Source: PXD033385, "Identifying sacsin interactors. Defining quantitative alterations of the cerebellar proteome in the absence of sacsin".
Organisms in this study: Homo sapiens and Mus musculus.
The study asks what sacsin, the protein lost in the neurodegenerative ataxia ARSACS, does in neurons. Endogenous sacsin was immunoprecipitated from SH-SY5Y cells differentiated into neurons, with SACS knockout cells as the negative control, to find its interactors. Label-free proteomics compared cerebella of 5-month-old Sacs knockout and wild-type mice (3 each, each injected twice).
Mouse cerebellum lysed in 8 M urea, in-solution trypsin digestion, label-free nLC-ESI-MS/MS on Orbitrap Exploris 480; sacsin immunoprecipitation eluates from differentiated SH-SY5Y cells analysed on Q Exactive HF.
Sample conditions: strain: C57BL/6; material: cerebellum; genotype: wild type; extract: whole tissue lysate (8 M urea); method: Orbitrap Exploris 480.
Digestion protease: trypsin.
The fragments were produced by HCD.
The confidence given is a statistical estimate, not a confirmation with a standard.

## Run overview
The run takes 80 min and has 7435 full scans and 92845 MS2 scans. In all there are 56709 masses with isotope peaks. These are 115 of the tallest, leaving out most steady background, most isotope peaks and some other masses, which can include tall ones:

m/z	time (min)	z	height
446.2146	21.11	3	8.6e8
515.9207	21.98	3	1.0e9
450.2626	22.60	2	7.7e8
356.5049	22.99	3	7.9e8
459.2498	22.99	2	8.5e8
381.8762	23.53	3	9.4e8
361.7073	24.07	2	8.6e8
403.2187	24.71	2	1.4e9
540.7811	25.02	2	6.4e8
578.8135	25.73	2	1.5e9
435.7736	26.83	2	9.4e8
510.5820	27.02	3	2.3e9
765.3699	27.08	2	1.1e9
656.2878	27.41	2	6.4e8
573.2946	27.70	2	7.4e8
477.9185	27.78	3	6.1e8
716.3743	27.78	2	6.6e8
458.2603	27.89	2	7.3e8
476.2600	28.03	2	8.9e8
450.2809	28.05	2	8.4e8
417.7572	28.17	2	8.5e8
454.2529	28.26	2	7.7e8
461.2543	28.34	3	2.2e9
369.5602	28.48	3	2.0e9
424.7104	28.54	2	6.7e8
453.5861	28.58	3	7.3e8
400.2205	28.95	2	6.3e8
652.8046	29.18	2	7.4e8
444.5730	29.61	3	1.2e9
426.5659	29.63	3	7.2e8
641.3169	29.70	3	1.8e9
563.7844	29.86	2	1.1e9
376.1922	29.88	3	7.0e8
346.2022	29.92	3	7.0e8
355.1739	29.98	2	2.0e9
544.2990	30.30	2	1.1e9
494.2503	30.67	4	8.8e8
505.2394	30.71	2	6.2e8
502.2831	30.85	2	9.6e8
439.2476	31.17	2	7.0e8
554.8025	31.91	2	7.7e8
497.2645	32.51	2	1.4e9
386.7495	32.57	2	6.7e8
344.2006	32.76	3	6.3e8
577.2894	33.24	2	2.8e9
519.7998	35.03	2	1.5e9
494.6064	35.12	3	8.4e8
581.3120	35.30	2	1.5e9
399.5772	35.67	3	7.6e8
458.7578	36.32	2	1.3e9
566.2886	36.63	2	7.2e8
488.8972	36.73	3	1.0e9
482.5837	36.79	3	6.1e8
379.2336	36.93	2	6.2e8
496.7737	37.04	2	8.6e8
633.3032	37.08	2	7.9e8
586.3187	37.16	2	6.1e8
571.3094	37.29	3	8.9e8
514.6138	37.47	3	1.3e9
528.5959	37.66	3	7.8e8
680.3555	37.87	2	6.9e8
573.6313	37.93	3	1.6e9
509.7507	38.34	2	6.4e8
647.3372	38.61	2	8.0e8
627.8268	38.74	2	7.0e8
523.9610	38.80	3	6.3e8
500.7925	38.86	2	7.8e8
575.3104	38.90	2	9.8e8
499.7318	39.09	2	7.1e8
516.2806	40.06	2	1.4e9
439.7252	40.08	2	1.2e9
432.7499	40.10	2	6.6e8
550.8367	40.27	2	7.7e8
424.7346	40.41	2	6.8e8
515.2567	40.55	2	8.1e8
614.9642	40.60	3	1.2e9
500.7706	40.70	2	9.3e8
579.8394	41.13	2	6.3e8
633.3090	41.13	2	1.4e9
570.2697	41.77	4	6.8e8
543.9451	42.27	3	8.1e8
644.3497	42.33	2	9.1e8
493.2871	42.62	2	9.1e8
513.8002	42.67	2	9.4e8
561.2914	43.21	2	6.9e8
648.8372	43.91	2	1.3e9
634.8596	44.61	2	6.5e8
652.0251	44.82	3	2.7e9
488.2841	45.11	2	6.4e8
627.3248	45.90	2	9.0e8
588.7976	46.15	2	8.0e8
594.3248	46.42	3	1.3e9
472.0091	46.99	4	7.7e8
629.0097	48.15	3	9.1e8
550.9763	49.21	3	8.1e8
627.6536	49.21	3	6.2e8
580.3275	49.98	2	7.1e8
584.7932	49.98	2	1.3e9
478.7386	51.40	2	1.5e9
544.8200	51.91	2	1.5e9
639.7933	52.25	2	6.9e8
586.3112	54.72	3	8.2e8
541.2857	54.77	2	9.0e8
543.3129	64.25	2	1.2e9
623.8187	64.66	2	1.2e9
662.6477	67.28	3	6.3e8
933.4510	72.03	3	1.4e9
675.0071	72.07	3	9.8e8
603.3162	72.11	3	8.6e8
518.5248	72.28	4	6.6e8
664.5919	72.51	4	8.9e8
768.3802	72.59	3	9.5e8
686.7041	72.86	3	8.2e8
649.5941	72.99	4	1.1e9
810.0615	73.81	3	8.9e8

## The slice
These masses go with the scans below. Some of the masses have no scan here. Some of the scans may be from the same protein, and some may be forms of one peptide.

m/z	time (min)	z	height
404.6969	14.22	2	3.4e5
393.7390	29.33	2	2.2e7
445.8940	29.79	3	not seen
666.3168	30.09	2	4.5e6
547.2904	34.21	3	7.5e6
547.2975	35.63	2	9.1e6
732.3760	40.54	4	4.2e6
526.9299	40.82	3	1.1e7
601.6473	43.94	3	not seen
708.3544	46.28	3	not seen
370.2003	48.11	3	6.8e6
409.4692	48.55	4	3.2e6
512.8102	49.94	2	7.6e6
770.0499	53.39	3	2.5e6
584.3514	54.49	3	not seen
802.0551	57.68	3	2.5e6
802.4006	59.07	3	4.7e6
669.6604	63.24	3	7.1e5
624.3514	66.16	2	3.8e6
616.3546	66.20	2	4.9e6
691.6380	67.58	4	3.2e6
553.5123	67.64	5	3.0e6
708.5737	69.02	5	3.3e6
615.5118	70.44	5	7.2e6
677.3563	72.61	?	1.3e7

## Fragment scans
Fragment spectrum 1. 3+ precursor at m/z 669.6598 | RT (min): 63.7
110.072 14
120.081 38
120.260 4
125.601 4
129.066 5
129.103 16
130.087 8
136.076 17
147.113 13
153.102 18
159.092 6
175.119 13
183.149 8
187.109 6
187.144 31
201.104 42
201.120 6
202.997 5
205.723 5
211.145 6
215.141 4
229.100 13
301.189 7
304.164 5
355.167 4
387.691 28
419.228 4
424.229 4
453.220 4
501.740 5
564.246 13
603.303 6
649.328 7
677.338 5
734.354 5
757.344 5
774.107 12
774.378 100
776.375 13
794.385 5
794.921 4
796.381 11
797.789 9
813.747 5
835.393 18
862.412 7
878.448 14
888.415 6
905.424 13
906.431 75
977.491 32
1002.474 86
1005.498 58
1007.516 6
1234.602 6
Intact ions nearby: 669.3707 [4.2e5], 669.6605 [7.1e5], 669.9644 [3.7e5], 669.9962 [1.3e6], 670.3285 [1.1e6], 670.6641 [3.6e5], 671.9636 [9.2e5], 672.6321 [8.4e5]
Peaks accounted for: 175.12 -> y(1) +R, 304.16 -> y(2) +E, 564.25 -> y(4) +ME, 677.34 -> y(5) +L, 774.38 -> y(6) +P, 387.69 -> y(6)^2+, 905.42 -> y(7) +M, 453.22 -> y(7)^2+, 1002.47 -> y(8) +P, 501.74 -> y(8)^2+, 734.35 -> b(6), 835.39 -> b(7) +T, 906.43 -> b(8) +A, 1005.50 -> b(9) +V, 757.34 -> y(6)-NH3, 888.42 -> b(8)-H2O, 201.12 -> a(2), 183.15 -> internal PL-CO, 201.10 -> internal PM-CO, 211.15 -> internal PL, 229.10 -> internal PM, 120.08 -> Imm-F
Sequence: DIFRSDTAVPMPLMEER - very high, 99%

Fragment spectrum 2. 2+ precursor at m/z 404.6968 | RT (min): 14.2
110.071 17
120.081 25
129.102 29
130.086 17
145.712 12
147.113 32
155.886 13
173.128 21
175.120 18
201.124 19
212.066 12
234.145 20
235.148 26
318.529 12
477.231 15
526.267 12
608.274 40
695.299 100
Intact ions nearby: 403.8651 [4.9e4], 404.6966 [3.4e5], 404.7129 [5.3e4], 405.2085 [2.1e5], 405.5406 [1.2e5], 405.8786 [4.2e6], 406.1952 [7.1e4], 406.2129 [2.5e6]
Peaks accounted for: 147.11 -> y(1) +K, 234.15 -> y(2) +S, 477.23 -> y(4) +EN, 608.27 -> y(5) +M, 695.30 -> y(6) +S, 201.12 -> b(2) +IS, 129.10 -> y(1)-H2O, 130.09 -> y(1)-NH3, 173.13 -> a(2)
Sequence: ISMENSK - very high, 98%

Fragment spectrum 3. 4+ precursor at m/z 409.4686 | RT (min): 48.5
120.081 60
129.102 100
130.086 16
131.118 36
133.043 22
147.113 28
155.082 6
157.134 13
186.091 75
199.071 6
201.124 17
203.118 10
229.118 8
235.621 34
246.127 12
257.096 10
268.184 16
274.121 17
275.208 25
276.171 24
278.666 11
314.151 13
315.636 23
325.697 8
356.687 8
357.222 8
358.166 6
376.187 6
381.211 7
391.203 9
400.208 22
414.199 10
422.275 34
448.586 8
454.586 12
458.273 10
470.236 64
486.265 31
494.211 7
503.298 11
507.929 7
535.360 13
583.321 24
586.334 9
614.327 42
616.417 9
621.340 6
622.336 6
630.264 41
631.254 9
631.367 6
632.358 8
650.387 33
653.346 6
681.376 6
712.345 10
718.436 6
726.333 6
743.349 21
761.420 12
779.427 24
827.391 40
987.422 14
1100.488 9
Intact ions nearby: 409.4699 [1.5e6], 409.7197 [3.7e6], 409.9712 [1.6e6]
Peaks accounted for: 147.11 -> y(1) +K, 275.21 -> y(2) +K, 422.28 -> y(3) +F, 535.36 -> y(4) +L, 268.18 -> y(4)^2+, 650.39 -> y(5) +D, 325.70 -> y(5)^2+, 779.43 -> y(6) +E, 681.38 -> y(11)^2+, 454.59 -> y(11)^3+, 507.93 -> y(12)^3+ +C(+57.02), 274.12 -> b(2) +IC(+57.02), 743.35 -> b(6), 129.10 -> y(1)-H2O, 130.09 -> y(1)-NH3, 761.42 -> y(6)-H2O, 381.21 -> y(6)-H2O^2+, 246.13 -> a(2), 376.19 -> internal DLF, 470.24 -> internal PRTD, 486.27 -> internal RTDI, 583.32 -> internal PRTDI, 120.08 -> Imm-F, 133.04 -> Imm-C(cam)
Sequence: IC(+57.02)PRTDIEDLFKK - very high, 99%

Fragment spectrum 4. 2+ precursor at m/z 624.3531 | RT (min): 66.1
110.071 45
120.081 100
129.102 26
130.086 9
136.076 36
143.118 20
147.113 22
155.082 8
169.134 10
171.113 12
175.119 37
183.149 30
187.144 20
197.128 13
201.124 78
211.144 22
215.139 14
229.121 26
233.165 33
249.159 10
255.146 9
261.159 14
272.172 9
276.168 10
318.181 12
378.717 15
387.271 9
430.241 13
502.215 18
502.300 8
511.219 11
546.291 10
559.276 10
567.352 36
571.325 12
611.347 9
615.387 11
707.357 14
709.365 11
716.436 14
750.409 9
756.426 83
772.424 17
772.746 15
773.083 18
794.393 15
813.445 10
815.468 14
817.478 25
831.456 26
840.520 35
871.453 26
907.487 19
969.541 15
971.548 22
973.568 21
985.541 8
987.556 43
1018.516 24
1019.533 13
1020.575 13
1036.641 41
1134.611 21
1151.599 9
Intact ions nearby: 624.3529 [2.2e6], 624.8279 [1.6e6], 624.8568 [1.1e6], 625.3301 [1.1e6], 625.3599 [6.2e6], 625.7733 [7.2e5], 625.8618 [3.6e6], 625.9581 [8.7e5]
Peaks accounted for: 147.11 -> y(1) +K, 261.16 -> y(2) +N, 318.18 -> y(3) +G, 1134.61 -> y(10), 987.56 -> b(9), 129.10 -> y(1)-H2O, 130.09 -> y(1)-NH3, 969.54 -> b(9)-H2O, 110.07 -> Imm-H
Sequence: ILRH(+15.99)GHISGNK - very low, 15%; or ILRHGH(+15.99)ISGNK - very low, 15%
Too few site-determining ions to place the modification firmly.

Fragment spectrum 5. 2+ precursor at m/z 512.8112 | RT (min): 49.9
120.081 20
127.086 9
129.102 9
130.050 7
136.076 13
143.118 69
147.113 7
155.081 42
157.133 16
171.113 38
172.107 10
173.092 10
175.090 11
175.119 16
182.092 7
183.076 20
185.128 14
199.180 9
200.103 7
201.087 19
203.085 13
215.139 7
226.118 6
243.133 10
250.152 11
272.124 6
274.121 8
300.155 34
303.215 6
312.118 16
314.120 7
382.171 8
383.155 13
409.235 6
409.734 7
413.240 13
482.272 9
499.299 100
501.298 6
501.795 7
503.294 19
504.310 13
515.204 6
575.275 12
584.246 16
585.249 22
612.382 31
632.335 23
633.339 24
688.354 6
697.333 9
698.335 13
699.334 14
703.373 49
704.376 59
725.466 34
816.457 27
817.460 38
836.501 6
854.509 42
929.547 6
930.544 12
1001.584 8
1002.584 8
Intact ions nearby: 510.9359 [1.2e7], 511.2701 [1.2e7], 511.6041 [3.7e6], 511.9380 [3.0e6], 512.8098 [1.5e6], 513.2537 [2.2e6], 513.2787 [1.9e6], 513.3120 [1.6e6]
Peaks accounted for: 175.12 -> y(1) +R, 499.30 -> y(4) +PQV, 250.15 -> y(4)^2+, 612.38 -> y(5) +I, 725.47 -> y(6) +L, 854.51 -> y(7) +E, 171.11 -> b(2) +GI, 300.16 -> b(3) +E, 413.24 -> b(4) +L, 482.27 -> y(4)-NH3, 836.50 -> y(7)-H2O, 143.12 -> a(2)
Sequence: GIELIPQVR - very high, 99%

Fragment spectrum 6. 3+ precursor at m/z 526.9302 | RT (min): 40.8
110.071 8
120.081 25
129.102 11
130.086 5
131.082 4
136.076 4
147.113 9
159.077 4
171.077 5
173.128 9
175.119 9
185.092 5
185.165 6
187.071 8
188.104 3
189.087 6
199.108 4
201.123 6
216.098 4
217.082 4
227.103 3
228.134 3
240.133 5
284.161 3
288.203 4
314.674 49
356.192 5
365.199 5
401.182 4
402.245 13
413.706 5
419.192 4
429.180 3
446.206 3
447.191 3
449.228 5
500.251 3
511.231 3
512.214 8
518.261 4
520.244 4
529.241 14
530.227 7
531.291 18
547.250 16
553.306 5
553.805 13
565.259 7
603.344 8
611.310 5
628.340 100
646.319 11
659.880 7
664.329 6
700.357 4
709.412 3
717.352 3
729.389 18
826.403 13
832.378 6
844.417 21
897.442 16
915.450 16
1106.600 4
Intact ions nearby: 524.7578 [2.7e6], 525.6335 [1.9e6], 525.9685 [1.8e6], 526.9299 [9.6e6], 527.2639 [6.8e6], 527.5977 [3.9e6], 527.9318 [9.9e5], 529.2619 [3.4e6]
Peaks accounted for: 175.12 -> y(1) +R, 288.20 -> y(2) +L, 402.25 -> y(3) +N, 531.29 -> y(4) +E, 628.34 -> y(5) +P, 314.67 -> y(5)^2+, 729.39 -> y(6) +T, 365.20 -> y(6)^2+, 844.42 -> y(7) +D, 915.45 -> y(8) +A, 216.10 -> b(2) +QS, 565.26 -> b(5) +FTT, 664.33 -> b(6) +V, 611.31 -> y(5)-NH3, 356.19 -> y(6)-H2O^2+, 826.40 -> y(7)-H2O, 413.71 -> y(7)-H2O^2+, 897.44 -> y(8)-H2O, 449.23 -> y(8)-H2O^2+, 446.21 -> b(4)-H2O, 447.19 -> b(4)-NH3, 547.25 -> b(5)-H2O, 646.32 -> b(6)-H2O, 717.35 -> b(7)-H2O, 832.38 -> b(8)-H2O, 188.10 -> a(2), 159.08 -> internal AD-CO, 173.13 -> internal TV-CO, 187.07 -> internal AD, 189.09 -> internal DT-CO, 199.11 -> internal TP, 201.12 -> internal TV, 217.08 -> internal DT, 227.10 -> internal PE, 228.13 -> internal NL, 120.08 -> Imm-F
Sequence: QSFTTVADTPENLR - very high, 99%

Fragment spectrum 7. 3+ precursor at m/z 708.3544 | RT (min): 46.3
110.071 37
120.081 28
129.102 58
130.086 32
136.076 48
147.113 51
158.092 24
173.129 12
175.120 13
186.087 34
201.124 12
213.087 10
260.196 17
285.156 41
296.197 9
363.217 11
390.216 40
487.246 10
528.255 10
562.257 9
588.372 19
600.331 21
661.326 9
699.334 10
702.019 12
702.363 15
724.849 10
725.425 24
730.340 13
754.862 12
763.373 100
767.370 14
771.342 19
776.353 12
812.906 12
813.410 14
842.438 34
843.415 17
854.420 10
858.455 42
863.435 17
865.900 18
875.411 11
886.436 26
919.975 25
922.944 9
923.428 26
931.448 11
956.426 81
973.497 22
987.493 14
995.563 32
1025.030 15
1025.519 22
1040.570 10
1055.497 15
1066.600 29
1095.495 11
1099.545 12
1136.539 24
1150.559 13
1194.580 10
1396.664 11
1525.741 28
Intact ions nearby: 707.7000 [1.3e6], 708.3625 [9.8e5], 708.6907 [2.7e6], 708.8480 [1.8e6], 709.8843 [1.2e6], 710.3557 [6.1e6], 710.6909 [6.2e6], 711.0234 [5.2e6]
Peaks accounted for: 147.11 -> y(1) +K, 858.46 -> y(7), 987.49 -> y(8) +E, 1150.56 -> y(9) +Y, 487.25 -> b(4), 600.33 -> b(5) +I, 842.44 -> b(7) +IE, 973.50 -> b(8) +M, 1136.54 -> b(9) +Y, 129.10 -> y(1)-H2O, 130.09 -> y(1)-NH3, 730.34 -> b(12)-H2O^2+, 702.36 -> prec-H2O^3+, 136.08 -> Imm-Y
Sequence: RAMQIIEMYEPDEELKK - high, 90%

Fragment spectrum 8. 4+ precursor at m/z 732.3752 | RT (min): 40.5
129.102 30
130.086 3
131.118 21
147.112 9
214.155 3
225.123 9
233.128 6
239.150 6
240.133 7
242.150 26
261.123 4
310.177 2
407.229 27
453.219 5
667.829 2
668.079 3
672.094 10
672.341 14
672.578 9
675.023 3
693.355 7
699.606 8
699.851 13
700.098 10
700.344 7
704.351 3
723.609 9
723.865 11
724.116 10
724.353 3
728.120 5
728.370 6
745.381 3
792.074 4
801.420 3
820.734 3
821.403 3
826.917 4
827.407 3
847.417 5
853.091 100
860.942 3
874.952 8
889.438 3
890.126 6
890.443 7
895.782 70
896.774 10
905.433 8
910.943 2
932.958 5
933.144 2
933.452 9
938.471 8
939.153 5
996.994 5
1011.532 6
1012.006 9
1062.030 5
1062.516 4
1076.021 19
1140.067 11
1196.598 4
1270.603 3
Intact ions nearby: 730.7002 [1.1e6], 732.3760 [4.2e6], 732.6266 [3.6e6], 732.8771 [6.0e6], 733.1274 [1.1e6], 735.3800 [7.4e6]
Peaks accounted for: 147.11 -> y(1) +K, 310.18 -> y(2) +Y, 407.23 -> y(3) +P, 693.36 -> y(6) +SAQ, 905.43 -> y(8) +PD, 453.22 -> y(8)^2+, 801.42 -> y(14)^2+, 820.73 -> y(22)^3+, 853.09 -> y(23)^3+ +P, 895.78 -> y(24)^3+ +K, 672.09 -> y(24)^4+, 938.47 -> y(25)^3+ +Q, 242.15 -> b(2) +LQ, 1011.53 -> b(18)^2+, 745.38 -> b(20)^3+ +PD, 1196.60 -> b(22)^2+ +SA, 129.10 -> y(1)-H2O, 130.09 -> y(1)-NH3, 1270.60 -> y(23)-NH3^2+, 225.12 -> b(2)-NH3, 214.16 -> a(2), 728.12 -> prec-NH3^4+, 233.13 -> internal PY-CO, 261.12 -> internal PY, 672.34 -> y(24)^4+ M+1, 728.37 -> prec-NH3^4+ M+1
Sequence: LQKPNAAIRDCDRAIEINPDSAQPYK - high, 90%

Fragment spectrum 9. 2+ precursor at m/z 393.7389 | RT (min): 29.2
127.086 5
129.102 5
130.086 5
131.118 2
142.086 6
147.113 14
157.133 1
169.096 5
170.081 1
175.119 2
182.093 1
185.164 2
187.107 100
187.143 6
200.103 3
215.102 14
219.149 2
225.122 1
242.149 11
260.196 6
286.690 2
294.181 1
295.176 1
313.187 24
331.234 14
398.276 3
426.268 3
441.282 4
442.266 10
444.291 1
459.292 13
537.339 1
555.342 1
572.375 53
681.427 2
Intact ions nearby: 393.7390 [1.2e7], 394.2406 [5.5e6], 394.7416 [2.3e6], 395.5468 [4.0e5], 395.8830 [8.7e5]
Peaks accounted for: 147.11 -> y(1) +K, 260.20 -> y(2) +I, 331.23 -> y(3) +A, 459.29 -> y(4) +Q, 572.38 -> y(5) +I, 286.69 -> y(5)^2+, 215.10 -> b(2) +DV, 129.10 -> y(1)-H2O, 130.09 -> y(1)-NH3, 441.28 -> y(4)-H2O, 442.27 -> y(4)-NH3, 187.11 -> a(2), 200.10 -> internal QA, 242.15 -> internal IQ, 313.19 -> internal IQA, 426.27 -> internal IQAI
Sequence: DVIQAIK - very high, 98%

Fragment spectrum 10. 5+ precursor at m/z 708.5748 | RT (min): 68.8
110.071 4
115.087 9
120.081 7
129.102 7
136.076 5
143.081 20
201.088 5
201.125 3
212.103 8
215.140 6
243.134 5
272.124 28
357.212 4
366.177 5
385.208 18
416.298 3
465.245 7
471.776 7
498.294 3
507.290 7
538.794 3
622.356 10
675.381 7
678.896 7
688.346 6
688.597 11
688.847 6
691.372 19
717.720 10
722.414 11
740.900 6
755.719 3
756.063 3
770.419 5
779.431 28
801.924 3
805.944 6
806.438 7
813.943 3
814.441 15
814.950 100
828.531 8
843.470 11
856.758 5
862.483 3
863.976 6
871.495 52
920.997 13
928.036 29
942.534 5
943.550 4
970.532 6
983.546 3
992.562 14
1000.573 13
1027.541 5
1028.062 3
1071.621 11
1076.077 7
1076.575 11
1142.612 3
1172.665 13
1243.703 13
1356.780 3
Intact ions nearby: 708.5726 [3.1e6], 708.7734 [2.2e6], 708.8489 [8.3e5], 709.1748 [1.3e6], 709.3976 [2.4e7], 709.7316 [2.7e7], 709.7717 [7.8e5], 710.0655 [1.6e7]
Peaks accounted for: 691.37 -> y(13)^2+, 740.90 -> y(14)^2+ +V, 814.44 -> y(15)^2+ +F, 863.98 -> y(16)^2+ +V, 921.00 -> y(17)^2+ +N, 970.53 -> y(18)^2+ +V, 1027.54 -> y(19)^2+ +N, 1076.08 -> y(20)^2+ +P, 717.72 -> y(20)^3+, 755.72 -> y(21)^3+ +N, 366.18 -> b(3) +DLH, 465.25 -> b(4) +V, 675.38 -> b(6) +PI, 843.47 -> b(8) +PA, 942.53 -> b(9) +V, 471.78 -> b(9)^2+, 507.29 -> b(10)^2+ +A, 1142.61 -> b(11) +E, 129.10 -> y(1)-H2O, 498.29 -> b(10)-H2O^2+, 201.13 -> a(2), 110.07 -> Imm-H, 120.08 -> Imm-F, 814.95 -> y(15)^2+ M+1, 1076.58 -> y(20)^2+ M+1
Sequence: DLHVPIPAVAEMNPNVNVFVPPRDGFSGPAPRK as its M+1 isotope - very high, 98%

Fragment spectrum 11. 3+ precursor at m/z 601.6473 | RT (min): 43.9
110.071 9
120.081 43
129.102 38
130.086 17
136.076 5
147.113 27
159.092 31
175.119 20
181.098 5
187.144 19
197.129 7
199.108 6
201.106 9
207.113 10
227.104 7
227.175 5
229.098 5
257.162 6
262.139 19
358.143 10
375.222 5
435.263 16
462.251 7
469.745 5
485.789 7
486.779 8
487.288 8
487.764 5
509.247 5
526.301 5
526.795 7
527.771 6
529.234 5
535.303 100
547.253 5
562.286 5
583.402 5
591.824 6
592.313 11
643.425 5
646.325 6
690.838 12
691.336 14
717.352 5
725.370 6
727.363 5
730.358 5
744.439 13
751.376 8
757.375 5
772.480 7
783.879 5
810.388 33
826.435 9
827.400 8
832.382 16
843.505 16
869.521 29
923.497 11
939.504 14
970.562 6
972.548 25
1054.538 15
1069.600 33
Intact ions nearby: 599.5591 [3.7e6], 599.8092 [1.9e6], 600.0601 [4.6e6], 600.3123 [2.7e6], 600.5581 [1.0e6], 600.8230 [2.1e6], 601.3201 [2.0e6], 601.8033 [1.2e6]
Peaks accounted for: 147.11 -> y(1) +K, 643.43 -> y(5), 869.52 -> y(7) +PE, 435.26 -> y(7)^2+, 970.56 -> y(8) +T, 485.79 -> y(8)^2+, 129.10 -> y(1)-H2O, 130.09 -> y(1)-NH3, 120.08 -> Imm-F
Sequence: (-17.03)-QSFTTVADTPENLRLK - high, 90%

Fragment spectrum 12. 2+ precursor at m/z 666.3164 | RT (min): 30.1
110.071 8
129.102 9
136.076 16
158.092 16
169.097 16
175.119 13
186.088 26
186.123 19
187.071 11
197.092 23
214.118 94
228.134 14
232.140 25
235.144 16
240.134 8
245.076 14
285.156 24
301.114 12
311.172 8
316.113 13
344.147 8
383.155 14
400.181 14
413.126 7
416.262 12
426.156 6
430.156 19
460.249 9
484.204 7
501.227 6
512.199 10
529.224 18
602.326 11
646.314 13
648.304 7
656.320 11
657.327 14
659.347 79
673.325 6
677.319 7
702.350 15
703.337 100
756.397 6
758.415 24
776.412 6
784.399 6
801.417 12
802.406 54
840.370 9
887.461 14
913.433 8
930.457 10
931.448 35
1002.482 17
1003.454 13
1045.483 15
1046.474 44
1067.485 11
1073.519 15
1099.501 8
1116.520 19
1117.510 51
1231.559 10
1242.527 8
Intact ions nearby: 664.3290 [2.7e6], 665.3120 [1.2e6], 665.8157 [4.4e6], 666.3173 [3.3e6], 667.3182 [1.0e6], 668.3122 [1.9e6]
Peaks accounted for: -
Sequence: unknown

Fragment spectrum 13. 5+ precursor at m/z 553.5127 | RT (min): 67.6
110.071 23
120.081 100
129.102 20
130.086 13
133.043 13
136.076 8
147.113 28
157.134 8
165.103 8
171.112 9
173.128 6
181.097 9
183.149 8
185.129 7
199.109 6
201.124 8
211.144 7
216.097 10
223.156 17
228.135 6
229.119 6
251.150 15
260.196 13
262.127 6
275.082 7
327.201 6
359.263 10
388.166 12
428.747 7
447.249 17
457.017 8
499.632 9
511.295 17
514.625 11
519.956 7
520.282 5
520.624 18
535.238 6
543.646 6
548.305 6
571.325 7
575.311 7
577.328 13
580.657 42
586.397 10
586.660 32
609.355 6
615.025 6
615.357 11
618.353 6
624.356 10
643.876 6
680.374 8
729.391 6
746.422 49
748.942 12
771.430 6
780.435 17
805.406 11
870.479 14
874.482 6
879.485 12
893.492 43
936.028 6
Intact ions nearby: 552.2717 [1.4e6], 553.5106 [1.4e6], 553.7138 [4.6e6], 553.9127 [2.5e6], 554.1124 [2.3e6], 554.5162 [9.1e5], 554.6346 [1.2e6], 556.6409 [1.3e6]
Peaks accounted for: 147.11 -> y(1) +K, 260.20 -> y(2) +L, 359.26 -> y(3) +V, 586.40 -> y(5) +NI, 746.42 -> y(6) +C(+57.02), 893.49 -> y(7) +F, 447.25 -> y(7)^2+, 251.15 -> b(2) +HI, 575.31 -> b(10)^2+, 680.37 -> b(12)^2+ +PL, 780.44 -> b(14)^2+ +SL, 520.62 -> b(14)^3+, 879.49 -> b(16)^2+ +PT, 586.66 -> b(16)^3+, 936.03 -> b(17)^2+ +I, 624.36 -> b(17)^3+, 129.10 -> y(1)-H2O, 130.09 -> y(1)-NH3, 729.39 -> y(6)-NH3, 771.43 -> b(14)-H2O^2+, 870.48 -> b(16)-H2O^2+, 223.16 -> a(2), 171.11 -> internal PT-CO, 173.13 -> internal IS-CO, 181.10 -> internal PT-H2O, 183.15 -> internal PL-CO, 199.11 -> internal PT, 201.12 -> internal IS, 211.14 -> internal PL, 228.14 -> internal NI, 275.08 -> internal C(+57.02)N, 327.20 -> internal NIV, 388.17 -> internal C(+57.02)NI, 110.07 -> Imm-H, 120.08 -> Imm-F, 133.04 -> Imm-C(cam)
Sequence: HISLRNEGNKPLSLPTIFC(+57.02)NIVLK - high, 90%

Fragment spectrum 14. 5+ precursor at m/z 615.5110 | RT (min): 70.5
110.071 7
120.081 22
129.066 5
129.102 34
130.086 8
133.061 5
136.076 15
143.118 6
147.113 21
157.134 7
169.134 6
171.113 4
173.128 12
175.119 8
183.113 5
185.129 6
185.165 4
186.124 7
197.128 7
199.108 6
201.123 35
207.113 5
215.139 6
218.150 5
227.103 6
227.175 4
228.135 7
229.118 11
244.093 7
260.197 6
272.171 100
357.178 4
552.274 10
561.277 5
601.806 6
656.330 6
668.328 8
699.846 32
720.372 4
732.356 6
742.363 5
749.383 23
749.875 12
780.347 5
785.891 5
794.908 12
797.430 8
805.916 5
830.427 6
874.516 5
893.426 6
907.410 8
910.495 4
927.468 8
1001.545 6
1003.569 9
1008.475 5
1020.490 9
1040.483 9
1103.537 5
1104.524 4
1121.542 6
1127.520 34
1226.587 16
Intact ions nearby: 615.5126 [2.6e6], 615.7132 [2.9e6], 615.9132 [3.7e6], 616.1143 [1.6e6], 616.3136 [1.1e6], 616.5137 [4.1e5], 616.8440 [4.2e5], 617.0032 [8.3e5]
Peaks accounted for: 175.12 -> y(1) +R, 272.17 -> y(2) +P, 656.33 -> y(10)^2+, 699.85 -> y(11)^2+ +S, 749.38 -> y(12)^2+ +V, 805.92 -> y(13)^2+ +L, 927.47 -> y(15)^2+ +DQ, 228.14 -> b(2) +IN, 907.41 -> b(8), 1020.49 -> b(9) +L, 1121.54 -> b(10) +T, 561.28 -> b(10)^2+, 668.33 -> b(12)^2+ +VD, 732.36 -> b(13)^2+ +Q, 1103.54 -> b(10)-H2O, 1104.52 -> b(10)-NH3, 552.27 -> b(10)-H2O^2+, 601.81 -> b(11)-H2O^2+, 173.13 -> internal TV-CO, 183.11 -> internal TV-H2O, 197.13 -> internal LT-H2O, 201.12 -> internal TV, 215.14 -> internal LT, 244.09 -> internal DQ, 357.18 -> internal DQL, 110.07 -> Imm-H, 120.08 -> Imm-F, 136.08 -> Imm-Y
Sequence: INGDKTDYLTVDQLVSFLNEHQRDPR - high, 90%

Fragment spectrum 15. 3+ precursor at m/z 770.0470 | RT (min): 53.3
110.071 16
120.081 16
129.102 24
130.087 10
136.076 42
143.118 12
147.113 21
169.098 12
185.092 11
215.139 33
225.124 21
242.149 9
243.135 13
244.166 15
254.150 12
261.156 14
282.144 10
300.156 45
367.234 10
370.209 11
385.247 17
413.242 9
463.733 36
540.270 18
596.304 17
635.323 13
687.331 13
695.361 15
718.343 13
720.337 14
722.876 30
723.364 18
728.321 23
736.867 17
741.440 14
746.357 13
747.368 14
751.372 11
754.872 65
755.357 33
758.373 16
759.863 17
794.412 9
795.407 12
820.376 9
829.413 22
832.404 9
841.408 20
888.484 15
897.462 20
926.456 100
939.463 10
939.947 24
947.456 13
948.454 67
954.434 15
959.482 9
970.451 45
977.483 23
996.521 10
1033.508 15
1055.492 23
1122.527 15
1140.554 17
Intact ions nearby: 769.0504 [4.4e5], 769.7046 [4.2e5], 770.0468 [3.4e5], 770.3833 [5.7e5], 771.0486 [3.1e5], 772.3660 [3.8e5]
Peaks accounted for: 147.11 -> y(1) +K, 540.27 -> y(4) +TYE, 687.33 -> y(5) +F, 758.37 -> y(6) +A, 829.41 -> y(7) +A, 926.46 -> y(8) +P, 463.73 -> y(8)^2+, 1055.49 -> y(9) +E, 948.45 -> y(17)^2+, 1033.51 -> y(19)^2+ +GL, 243.14 -> b(2) +EL, 300.16 -> b(3) +G, 413.24 -> b(4) +L, 1140.55 -> b(11), 129.10 -> y(1)-H2O, 130.09 -> y(1)-NH3, 939.46 -> y(17)-H2O^2+, 939.95 -> y(17)-NH3^2+, 225.12 -> b(2)-H2O, 282.14 -> b(3)-H2O, 1122.53 -> b(11)-H2O, 215.14 -> a(2), 385.25 -> a(4), 169.10 -> internal PA, 185.09 -> internal PS, 370.21 -> internal PSGK, 120.08 -> Imm-F, 136.08 -> Imm-Y
Sequence: ELGLPSGKNDEIEPAAFTYEK - very high, 99%

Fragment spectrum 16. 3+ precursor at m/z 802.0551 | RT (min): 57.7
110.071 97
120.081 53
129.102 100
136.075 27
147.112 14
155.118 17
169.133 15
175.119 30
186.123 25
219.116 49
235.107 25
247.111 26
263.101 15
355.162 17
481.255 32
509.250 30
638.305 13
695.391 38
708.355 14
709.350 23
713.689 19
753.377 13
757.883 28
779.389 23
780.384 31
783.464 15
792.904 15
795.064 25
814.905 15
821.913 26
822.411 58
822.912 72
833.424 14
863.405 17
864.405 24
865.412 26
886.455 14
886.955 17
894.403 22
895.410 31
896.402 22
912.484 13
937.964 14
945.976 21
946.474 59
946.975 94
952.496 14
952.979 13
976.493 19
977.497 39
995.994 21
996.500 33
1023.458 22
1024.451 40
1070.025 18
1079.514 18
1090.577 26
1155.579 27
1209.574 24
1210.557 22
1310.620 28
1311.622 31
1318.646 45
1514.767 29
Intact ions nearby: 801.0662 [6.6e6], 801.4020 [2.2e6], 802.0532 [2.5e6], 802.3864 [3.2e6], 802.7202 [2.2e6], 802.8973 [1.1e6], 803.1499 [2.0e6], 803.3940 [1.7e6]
Peaks accounted for: 147.11 -> y(1) +K, 783.46 -> y(6), 912.48 -> y(7) +E, 1155.58 -> y(9) +NE, 1318.65 -> y(10) +Y, 709.35 -> y(11)^2+ +V, 1514.77 -> y(12) +P, 757.88 -> y(12)^2+, 814.91 -> y(13)^2+ +N, 1079.51 -> y(18)^2+, 247.11 -> b(2) +M(+15.99)V, 129.10 -> y(1)-H2O, 219.12 -> a(2), 120.08 -> Imm-F, 136.08 -> Imm-Y
Sequence: M(+15.99)VMNNGLNPVYNEESFVFRK - high, 85%

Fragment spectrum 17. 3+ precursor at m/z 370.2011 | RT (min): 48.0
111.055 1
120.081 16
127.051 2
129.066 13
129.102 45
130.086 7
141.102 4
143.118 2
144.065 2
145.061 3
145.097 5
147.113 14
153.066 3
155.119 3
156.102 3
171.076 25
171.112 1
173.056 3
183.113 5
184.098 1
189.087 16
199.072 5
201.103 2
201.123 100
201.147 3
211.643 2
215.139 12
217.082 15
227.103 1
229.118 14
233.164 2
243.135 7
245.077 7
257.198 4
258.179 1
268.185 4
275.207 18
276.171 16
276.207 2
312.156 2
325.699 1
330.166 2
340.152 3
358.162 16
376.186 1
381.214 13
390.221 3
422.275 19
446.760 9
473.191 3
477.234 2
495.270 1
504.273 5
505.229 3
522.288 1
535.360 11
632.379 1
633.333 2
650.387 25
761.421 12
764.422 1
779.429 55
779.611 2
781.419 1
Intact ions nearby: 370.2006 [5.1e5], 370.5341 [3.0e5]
Relative to scan 3, this peptide measures about 526.26 Da lighter. The peaks in common include that scan's y(1), y(2), y(3), y(4), y(4)^2+, y(5), y(5)^2+ and y(6). Moved by the same mass: that scan's b(6) to 217.08 (b(2) here).
Peaks accounted for: 147.11 -> y(1) +K, 275.21 -> y(2) +K, 422.28 -> y(3) +F, 211.64 -> y(3)^2+, 535.36 -> y(4) +L, 268.19 -> y(4)^2+, 650.39 -> y(5) +D, 325.70 -> y(5)^2+, 779.43 -> y(6) +E, 390.22 -> y(6)^2+, 446.76 -> y(7)^2+ +I, 504.27 -> y(8)^2+ +D, 217.08 -> b(2) +TD, 330.17 -> b(3) +I, 129.10 -> y(1)-H2O, 130.09 -> y(1)-NH3, 257.20 -> y(2)-H2O, 258.18 -> y(2)-NH3, 632.38 -> y(5)-H2O, 761.42 -> y(6)-H2O, 381.21 -> y(6)-H2O^2+, 495.27 -> y(8)-H2O^2+, 199.07 -> b(2)-H2O, 312.16 -> b(3)-H2O, 189.09 -> a(2), 201.12 -> internal DI-CO, 215.14 -> internal IE-CO, 229.12 -> internal DI, 243.14 -> internal IE, 245.08 -> internal ED, 276.17 -> internal FK, 340.15 -> internal DIE-H2O, 358.16 -> internal DIE, 376.19 -> internal DLF, 473.19 -> internal DIED, 505.23 -> internal EDLF, 120.08 -> Imm-F
Sequence: TDIEDLFKK - very high, 99%

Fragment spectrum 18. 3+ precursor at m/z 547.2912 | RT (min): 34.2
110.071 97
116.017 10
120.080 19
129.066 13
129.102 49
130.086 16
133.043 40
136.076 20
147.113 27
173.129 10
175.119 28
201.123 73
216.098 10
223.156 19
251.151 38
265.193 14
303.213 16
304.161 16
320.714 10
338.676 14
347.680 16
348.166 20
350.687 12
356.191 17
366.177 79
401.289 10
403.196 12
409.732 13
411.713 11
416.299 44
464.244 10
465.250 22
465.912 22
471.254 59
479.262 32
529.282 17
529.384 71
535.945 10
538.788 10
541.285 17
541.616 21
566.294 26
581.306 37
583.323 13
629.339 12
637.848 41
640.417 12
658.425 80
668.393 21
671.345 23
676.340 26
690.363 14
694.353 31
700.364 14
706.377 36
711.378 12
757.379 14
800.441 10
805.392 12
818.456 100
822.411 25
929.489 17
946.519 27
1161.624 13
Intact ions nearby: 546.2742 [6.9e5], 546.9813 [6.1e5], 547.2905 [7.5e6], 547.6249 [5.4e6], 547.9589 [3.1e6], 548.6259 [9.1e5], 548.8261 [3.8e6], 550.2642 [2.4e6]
Peaks accounted for: 147.11 -> y(1) +K, 303.21 -> y(2) +R, 416.30 -> y(3) +L, 529.38 -> y(4) +L, 265.19 -> y(4)^2+, 658.43 -> y(5) +E, 818.46 -> y(6) +C(+57.02), 409.73 -> y(6)^2+, 946.52 -> y(7) +Q, 581.31 -> y(9)^2+ +SQ, 637.85 -> y(10)^2+ +L, 706.38 -> y(11)^2+ +H, 471.25 -> y(11)^3+, 366.18 -> b(3) +DLH, 479.26 -> b(4) +L, 566.29 -> b(5) +S, 694.35 -> b(6) +Q, 347.68 -> b(6)^2+, 822.41 -> b(7) +Q, 411.71 -> b(7)^2+, 129.10 -> y(1)-H2O, 130.09 -> y(1)-NH3, 640.42 -> y(5)-H2O, 320.71 -> y(5)-H2O^2+, 800.44 -> y(6)-H2O, 929.49 -> y(7)-NH3, 465.25 -> y(7)-NH3^2+, 529.28 -> y(8)-NH3^2+, 629.34 -> y(10)-NH3^2+, 348.17 -> b(3)-H2O, 676.34 -> b(6)-H2O, 338.68 -> b(6)-H2O^2+, 805.39 -> b(7)-NH3, 403.20 -> b(7)-NH3^2+, 201.12 -> a(2), 541.29 -> prec-H2O^3+, 541.62 -> prec-NH3^3+, 216.10 -> internal SQ, 223.16 -> internal LH-CO, 251.15 -> internal LH, 110.07 -> Imm-H, 133.04 -> Imm-C(cam)
Sequence: DLHLSQQC(+57.02)ELLRK - very high, 99%

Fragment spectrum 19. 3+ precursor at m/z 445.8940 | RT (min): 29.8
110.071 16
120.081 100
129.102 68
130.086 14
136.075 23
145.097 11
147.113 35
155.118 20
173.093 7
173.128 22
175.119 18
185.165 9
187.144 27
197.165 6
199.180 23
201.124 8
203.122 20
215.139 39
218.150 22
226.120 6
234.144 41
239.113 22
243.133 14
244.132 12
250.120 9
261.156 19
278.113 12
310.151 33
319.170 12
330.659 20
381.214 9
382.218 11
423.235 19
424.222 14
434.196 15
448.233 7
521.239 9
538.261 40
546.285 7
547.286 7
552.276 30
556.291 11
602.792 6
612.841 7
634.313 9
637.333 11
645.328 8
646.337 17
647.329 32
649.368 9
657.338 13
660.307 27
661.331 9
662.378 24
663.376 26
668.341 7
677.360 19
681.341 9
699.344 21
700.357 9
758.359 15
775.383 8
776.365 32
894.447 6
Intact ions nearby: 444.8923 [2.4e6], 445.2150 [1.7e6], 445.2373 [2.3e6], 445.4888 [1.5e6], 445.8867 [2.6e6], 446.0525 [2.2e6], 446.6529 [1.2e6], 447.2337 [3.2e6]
Peaks accounted for: 147.11 -> y(1) +K, 261.16 -> y(2) +N, 424.22 -> y(3) +Y, 538.26 -> y(4) +N, 637.33 -> y(5) +V, 319.17 -> y(5)^2+, 239.11 -> b(2) +TH, 310.15 -> b(3) +A, 423.24 -> b(4) +I, 552.28 -> b(5) +E, 699.34 -> b(6) +F, 129.10 -> y(1)-H2O, 130.09 -> y(1)-NH3, 244.13 -> y(2)-NH3, 521.24 -> y(4)-NH3, 681.34 -> b(6)-H2O, 894.45 -> b(8)-H2O, 668.34 -> prec^2+, 110.07 -> Imm-H, 120.08 -> Imm-F, 136.08 -> Imm-Y
Sequence: THAIEFVNYNK - very high, 99%

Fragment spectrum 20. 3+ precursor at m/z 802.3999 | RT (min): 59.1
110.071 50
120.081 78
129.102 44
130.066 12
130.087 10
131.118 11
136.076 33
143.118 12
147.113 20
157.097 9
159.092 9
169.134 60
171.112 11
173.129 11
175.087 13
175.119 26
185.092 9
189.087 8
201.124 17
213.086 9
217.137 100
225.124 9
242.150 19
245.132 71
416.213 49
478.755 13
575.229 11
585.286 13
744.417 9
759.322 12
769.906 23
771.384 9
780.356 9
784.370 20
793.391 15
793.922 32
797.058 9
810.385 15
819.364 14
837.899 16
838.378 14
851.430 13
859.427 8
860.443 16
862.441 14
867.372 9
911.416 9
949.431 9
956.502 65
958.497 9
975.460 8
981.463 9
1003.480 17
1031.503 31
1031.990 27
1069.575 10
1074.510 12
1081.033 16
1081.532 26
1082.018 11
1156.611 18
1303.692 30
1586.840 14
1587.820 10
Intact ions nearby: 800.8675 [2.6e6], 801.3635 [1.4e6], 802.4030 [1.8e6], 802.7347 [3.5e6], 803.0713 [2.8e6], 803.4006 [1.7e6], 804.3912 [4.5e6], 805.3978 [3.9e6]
Peaks accounted for: 147.11 -> y(1) +K, 416.21 -> y(4) +PGD, 744.42 -> y(7) +SKL, 956.50 -> y(9) +PD, 478.76 -> y(9)^2+, 1069.58 -> y(10) +L, 1156.61 -> y(11) +S, 1303.69 -> y(12) +F, 1586.84 -> y(15) +PSV, 793.92 -> y(15)^2+, 851.43 -> y(16)^2+ +D, 1031.50 -> y(20)^2+, 1081.03 -> y(21)^2+ +V, 245.13 -> b(2) +IM, 819.36 -> b(8), 129.10 -> y(1)-H2O, 130.09 -> y(1)-NH3, 217.14 -> a(2), 157.10 -> internal VG, 173.13 -> internal SL-CO, 185.09 -> internal PS, 189.09 -> internal ST, 201.12 -> internal SL, 213.09 -> internal DP, 120.08 -> Imm-F, 1081.53 -> y(21)^2+ M+1
Sequence: IMVGSTDDPSVFSLPDSKLPGDK - very high, 99%

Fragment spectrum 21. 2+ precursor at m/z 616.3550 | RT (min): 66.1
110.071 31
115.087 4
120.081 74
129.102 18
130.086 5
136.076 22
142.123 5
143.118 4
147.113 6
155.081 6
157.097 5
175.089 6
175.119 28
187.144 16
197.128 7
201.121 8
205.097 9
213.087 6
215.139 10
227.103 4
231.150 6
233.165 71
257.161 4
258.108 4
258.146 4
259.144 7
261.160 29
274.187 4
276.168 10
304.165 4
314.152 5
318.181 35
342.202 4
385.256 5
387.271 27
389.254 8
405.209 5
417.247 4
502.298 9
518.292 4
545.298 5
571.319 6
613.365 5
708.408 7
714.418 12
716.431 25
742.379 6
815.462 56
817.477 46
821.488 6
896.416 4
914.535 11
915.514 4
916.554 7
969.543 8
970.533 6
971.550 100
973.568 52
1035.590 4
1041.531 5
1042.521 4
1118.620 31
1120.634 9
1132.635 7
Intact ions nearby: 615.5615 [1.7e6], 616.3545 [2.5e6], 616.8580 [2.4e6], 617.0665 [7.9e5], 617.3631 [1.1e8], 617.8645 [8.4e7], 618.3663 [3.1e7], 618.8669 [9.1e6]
Peaks accounted for: 147.11 -> y(1) +K, 261.16 -> y(2) +N, 318.18 -> y(3) +G, 405.21 -> y(4) +S, 518.29 -> y(5) +I, 1118.62 -> y(10), 714.42 -> b(6), 914.54 -> b(8) +IS, 971.55 -> b(9) +G, 129.10 -> y(1)-H2O, 130.09 -> y(1)-NH3, 258.15 -> internal ISG, 110.07 -> Imm-H
Sequence: ILRHGHISGNK - very high, 99%

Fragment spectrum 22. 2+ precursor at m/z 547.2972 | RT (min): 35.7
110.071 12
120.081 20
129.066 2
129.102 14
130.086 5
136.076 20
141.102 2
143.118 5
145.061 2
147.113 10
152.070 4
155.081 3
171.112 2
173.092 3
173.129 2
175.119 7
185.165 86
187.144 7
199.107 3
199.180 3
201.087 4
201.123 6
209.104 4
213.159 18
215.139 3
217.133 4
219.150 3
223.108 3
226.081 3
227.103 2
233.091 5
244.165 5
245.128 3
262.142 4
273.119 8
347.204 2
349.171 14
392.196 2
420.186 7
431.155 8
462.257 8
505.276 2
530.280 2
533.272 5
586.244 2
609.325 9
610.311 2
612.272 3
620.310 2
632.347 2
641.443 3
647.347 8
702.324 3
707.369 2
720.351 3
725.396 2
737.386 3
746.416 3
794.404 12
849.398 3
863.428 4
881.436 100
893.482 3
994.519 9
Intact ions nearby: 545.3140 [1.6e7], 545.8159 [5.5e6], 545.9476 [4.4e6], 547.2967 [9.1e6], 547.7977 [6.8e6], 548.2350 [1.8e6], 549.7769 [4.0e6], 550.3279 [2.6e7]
Peaks accounted for: 147.11 -> y(1) +K, 262.14 -> y(2) +D, 349.17 -> y(3) +S, 462.26 -> y(4) +L, 609.33 -> y(5) +F, 737.39 -> y(6) +Q, 794.40 -> y(7) +G, 881.44 -> y(8) +S, 994.52 -> y(9) +I, 213.16 -> b(2) +VI, 129.10 -> y(1)-H2O, 130.09 -> y(1)-NH3, 720.35 -> y(6)-NH3, 863.43 -> y(8)-H2O, 185.17 -> a(2), 145.06 -> internal SG, 173.13 -> internal IS-CO, 201.12 -> internal IS, 273.12 -> internal SGQ, 420.19 -> internal SGQF, 120.08 -> Imm-F
Sequence: VISGQFLSDK - very high, 99%

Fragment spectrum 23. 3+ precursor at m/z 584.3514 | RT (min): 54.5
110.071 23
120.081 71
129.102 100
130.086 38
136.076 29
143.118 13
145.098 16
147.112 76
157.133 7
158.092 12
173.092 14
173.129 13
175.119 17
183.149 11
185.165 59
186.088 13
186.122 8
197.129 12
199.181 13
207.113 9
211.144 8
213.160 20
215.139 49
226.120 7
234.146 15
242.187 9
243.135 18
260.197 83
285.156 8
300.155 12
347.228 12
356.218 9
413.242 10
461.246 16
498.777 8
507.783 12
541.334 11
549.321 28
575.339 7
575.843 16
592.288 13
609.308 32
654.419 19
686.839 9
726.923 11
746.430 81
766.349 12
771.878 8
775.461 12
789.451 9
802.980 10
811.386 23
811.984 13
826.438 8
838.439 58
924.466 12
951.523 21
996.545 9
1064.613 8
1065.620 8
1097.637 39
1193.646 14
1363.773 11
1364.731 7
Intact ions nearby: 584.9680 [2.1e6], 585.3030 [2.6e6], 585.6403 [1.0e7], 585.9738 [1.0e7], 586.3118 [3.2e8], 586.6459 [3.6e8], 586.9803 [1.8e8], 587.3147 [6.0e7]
Peaks accounted for: 147.11 -> y(1) +K, 260.20 -> y(2) +L, 1097.64 -> y(9), 549.32 -> y(9)^2+, 726.92 -> y(12)^2+ +ELI, 811.98 -> y(14)^2+ +GI, 186.12 -> b(2) +KG, 541.33 -> b(5) +IEL, 654.42 -> b(6) +I, 746.43 -> b(13)^2+, 802.98 -> b(14)^2+ +L, 129.10 -> y(1)-H2O, 130.09 -> y(1)-NH3, 242.19 -> y(2)-H2O, 300.16 -> internal GIE, 356.22 -> internal IEL, 413.24 -> internal GIEL
Sequence: KGIELIPQVRIEDLK - very high, 99%

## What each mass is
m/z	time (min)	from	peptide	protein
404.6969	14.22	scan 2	ISMENSK	Plcb4
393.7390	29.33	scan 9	DVIQAIK	Plcb4
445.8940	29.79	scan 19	THAIEFVNYNK	Plcb4
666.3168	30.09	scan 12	unknown	-
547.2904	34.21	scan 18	DLHLSQQC(+57.02)ELLRK	Plcb4
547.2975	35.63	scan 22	VISGQFLSDK	Plcb4 (or a close relative)
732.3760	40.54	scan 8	LQKPNAAIRDCDRAIEINPDSAQPYK	St13 (or a close relative)
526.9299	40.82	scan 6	QSFTTVADTPENLR	Nebl
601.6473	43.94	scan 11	(-17.03)-QSFTTVADTPENLRLK	Nebl
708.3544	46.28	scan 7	RAMQIIEMYEPDEELKK	Plcb4
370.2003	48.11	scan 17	TDIEDLFKK	Plcb4
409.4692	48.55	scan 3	IC(+57.02)PRTDIEDLFKK	Plcb4
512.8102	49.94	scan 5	GIELIPQVR	Plcb4
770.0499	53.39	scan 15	ELGLPSGKNDEIEPAAFTYEK	Plcb4
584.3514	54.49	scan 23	KGIELIPQVRIEDLK	Plcb4
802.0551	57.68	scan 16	M(+15.99)VMNNGLNPVYNEESFVFRK	Plcb4
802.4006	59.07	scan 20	IMVGSTDDPSVFSLPDSKLPGDK	Prkab2
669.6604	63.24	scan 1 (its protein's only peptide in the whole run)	DIFRSDTAVPMPLMEER	QNG1 (rests on one peptide)
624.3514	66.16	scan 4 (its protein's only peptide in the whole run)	ILRH(+15.99)GHISGNK (only a guess)	FAM120A, if the peptide is right (rests on one peptide)
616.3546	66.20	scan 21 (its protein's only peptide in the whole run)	ILRHGHISGNK	FAM120A (rests on one peptide)
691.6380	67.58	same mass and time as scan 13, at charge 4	HISLRNEGNKPLSLPTIFC(+57.02)NIVLK	Plcb4
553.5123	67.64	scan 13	HISLRNEGNKPLSLPTIFC(+57.02)NIVLK	Plcb4
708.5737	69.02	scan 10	DLHVPIPAVAEMNPNVNVFVPPRDGFSGPAPRK as its M+1 isotope	Ighm
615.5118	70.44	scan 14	INGDKTDYLTVDQLVSFLNEHQRDPR	Plcb4
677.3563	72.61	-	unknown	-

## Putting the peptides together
- Scans 2, 3, 5, 7, 9, 13, 14, 15, 16, 17, 18, 19, 22 and 23: 14 peptides of 1-phosphatidylinositol 4,5-bisphosphate phosphodiesterase (Plcb4, Q91UZ1). These scans cover residues 188-208, 216-254, 267-283, 387-393, 606-616, 707-716, 742-761, 798-821, 909-923, 1040-1052 and 1083-1089 of its 1175 residues. 1 of the peptides could also come from a close relative.
- Scans 6 and 11: 2 peptides of LIM zinc-binding domain-containing Nebulette (Nebl, Q9DC07). These scans cover residues 60-75 of its 270 residues.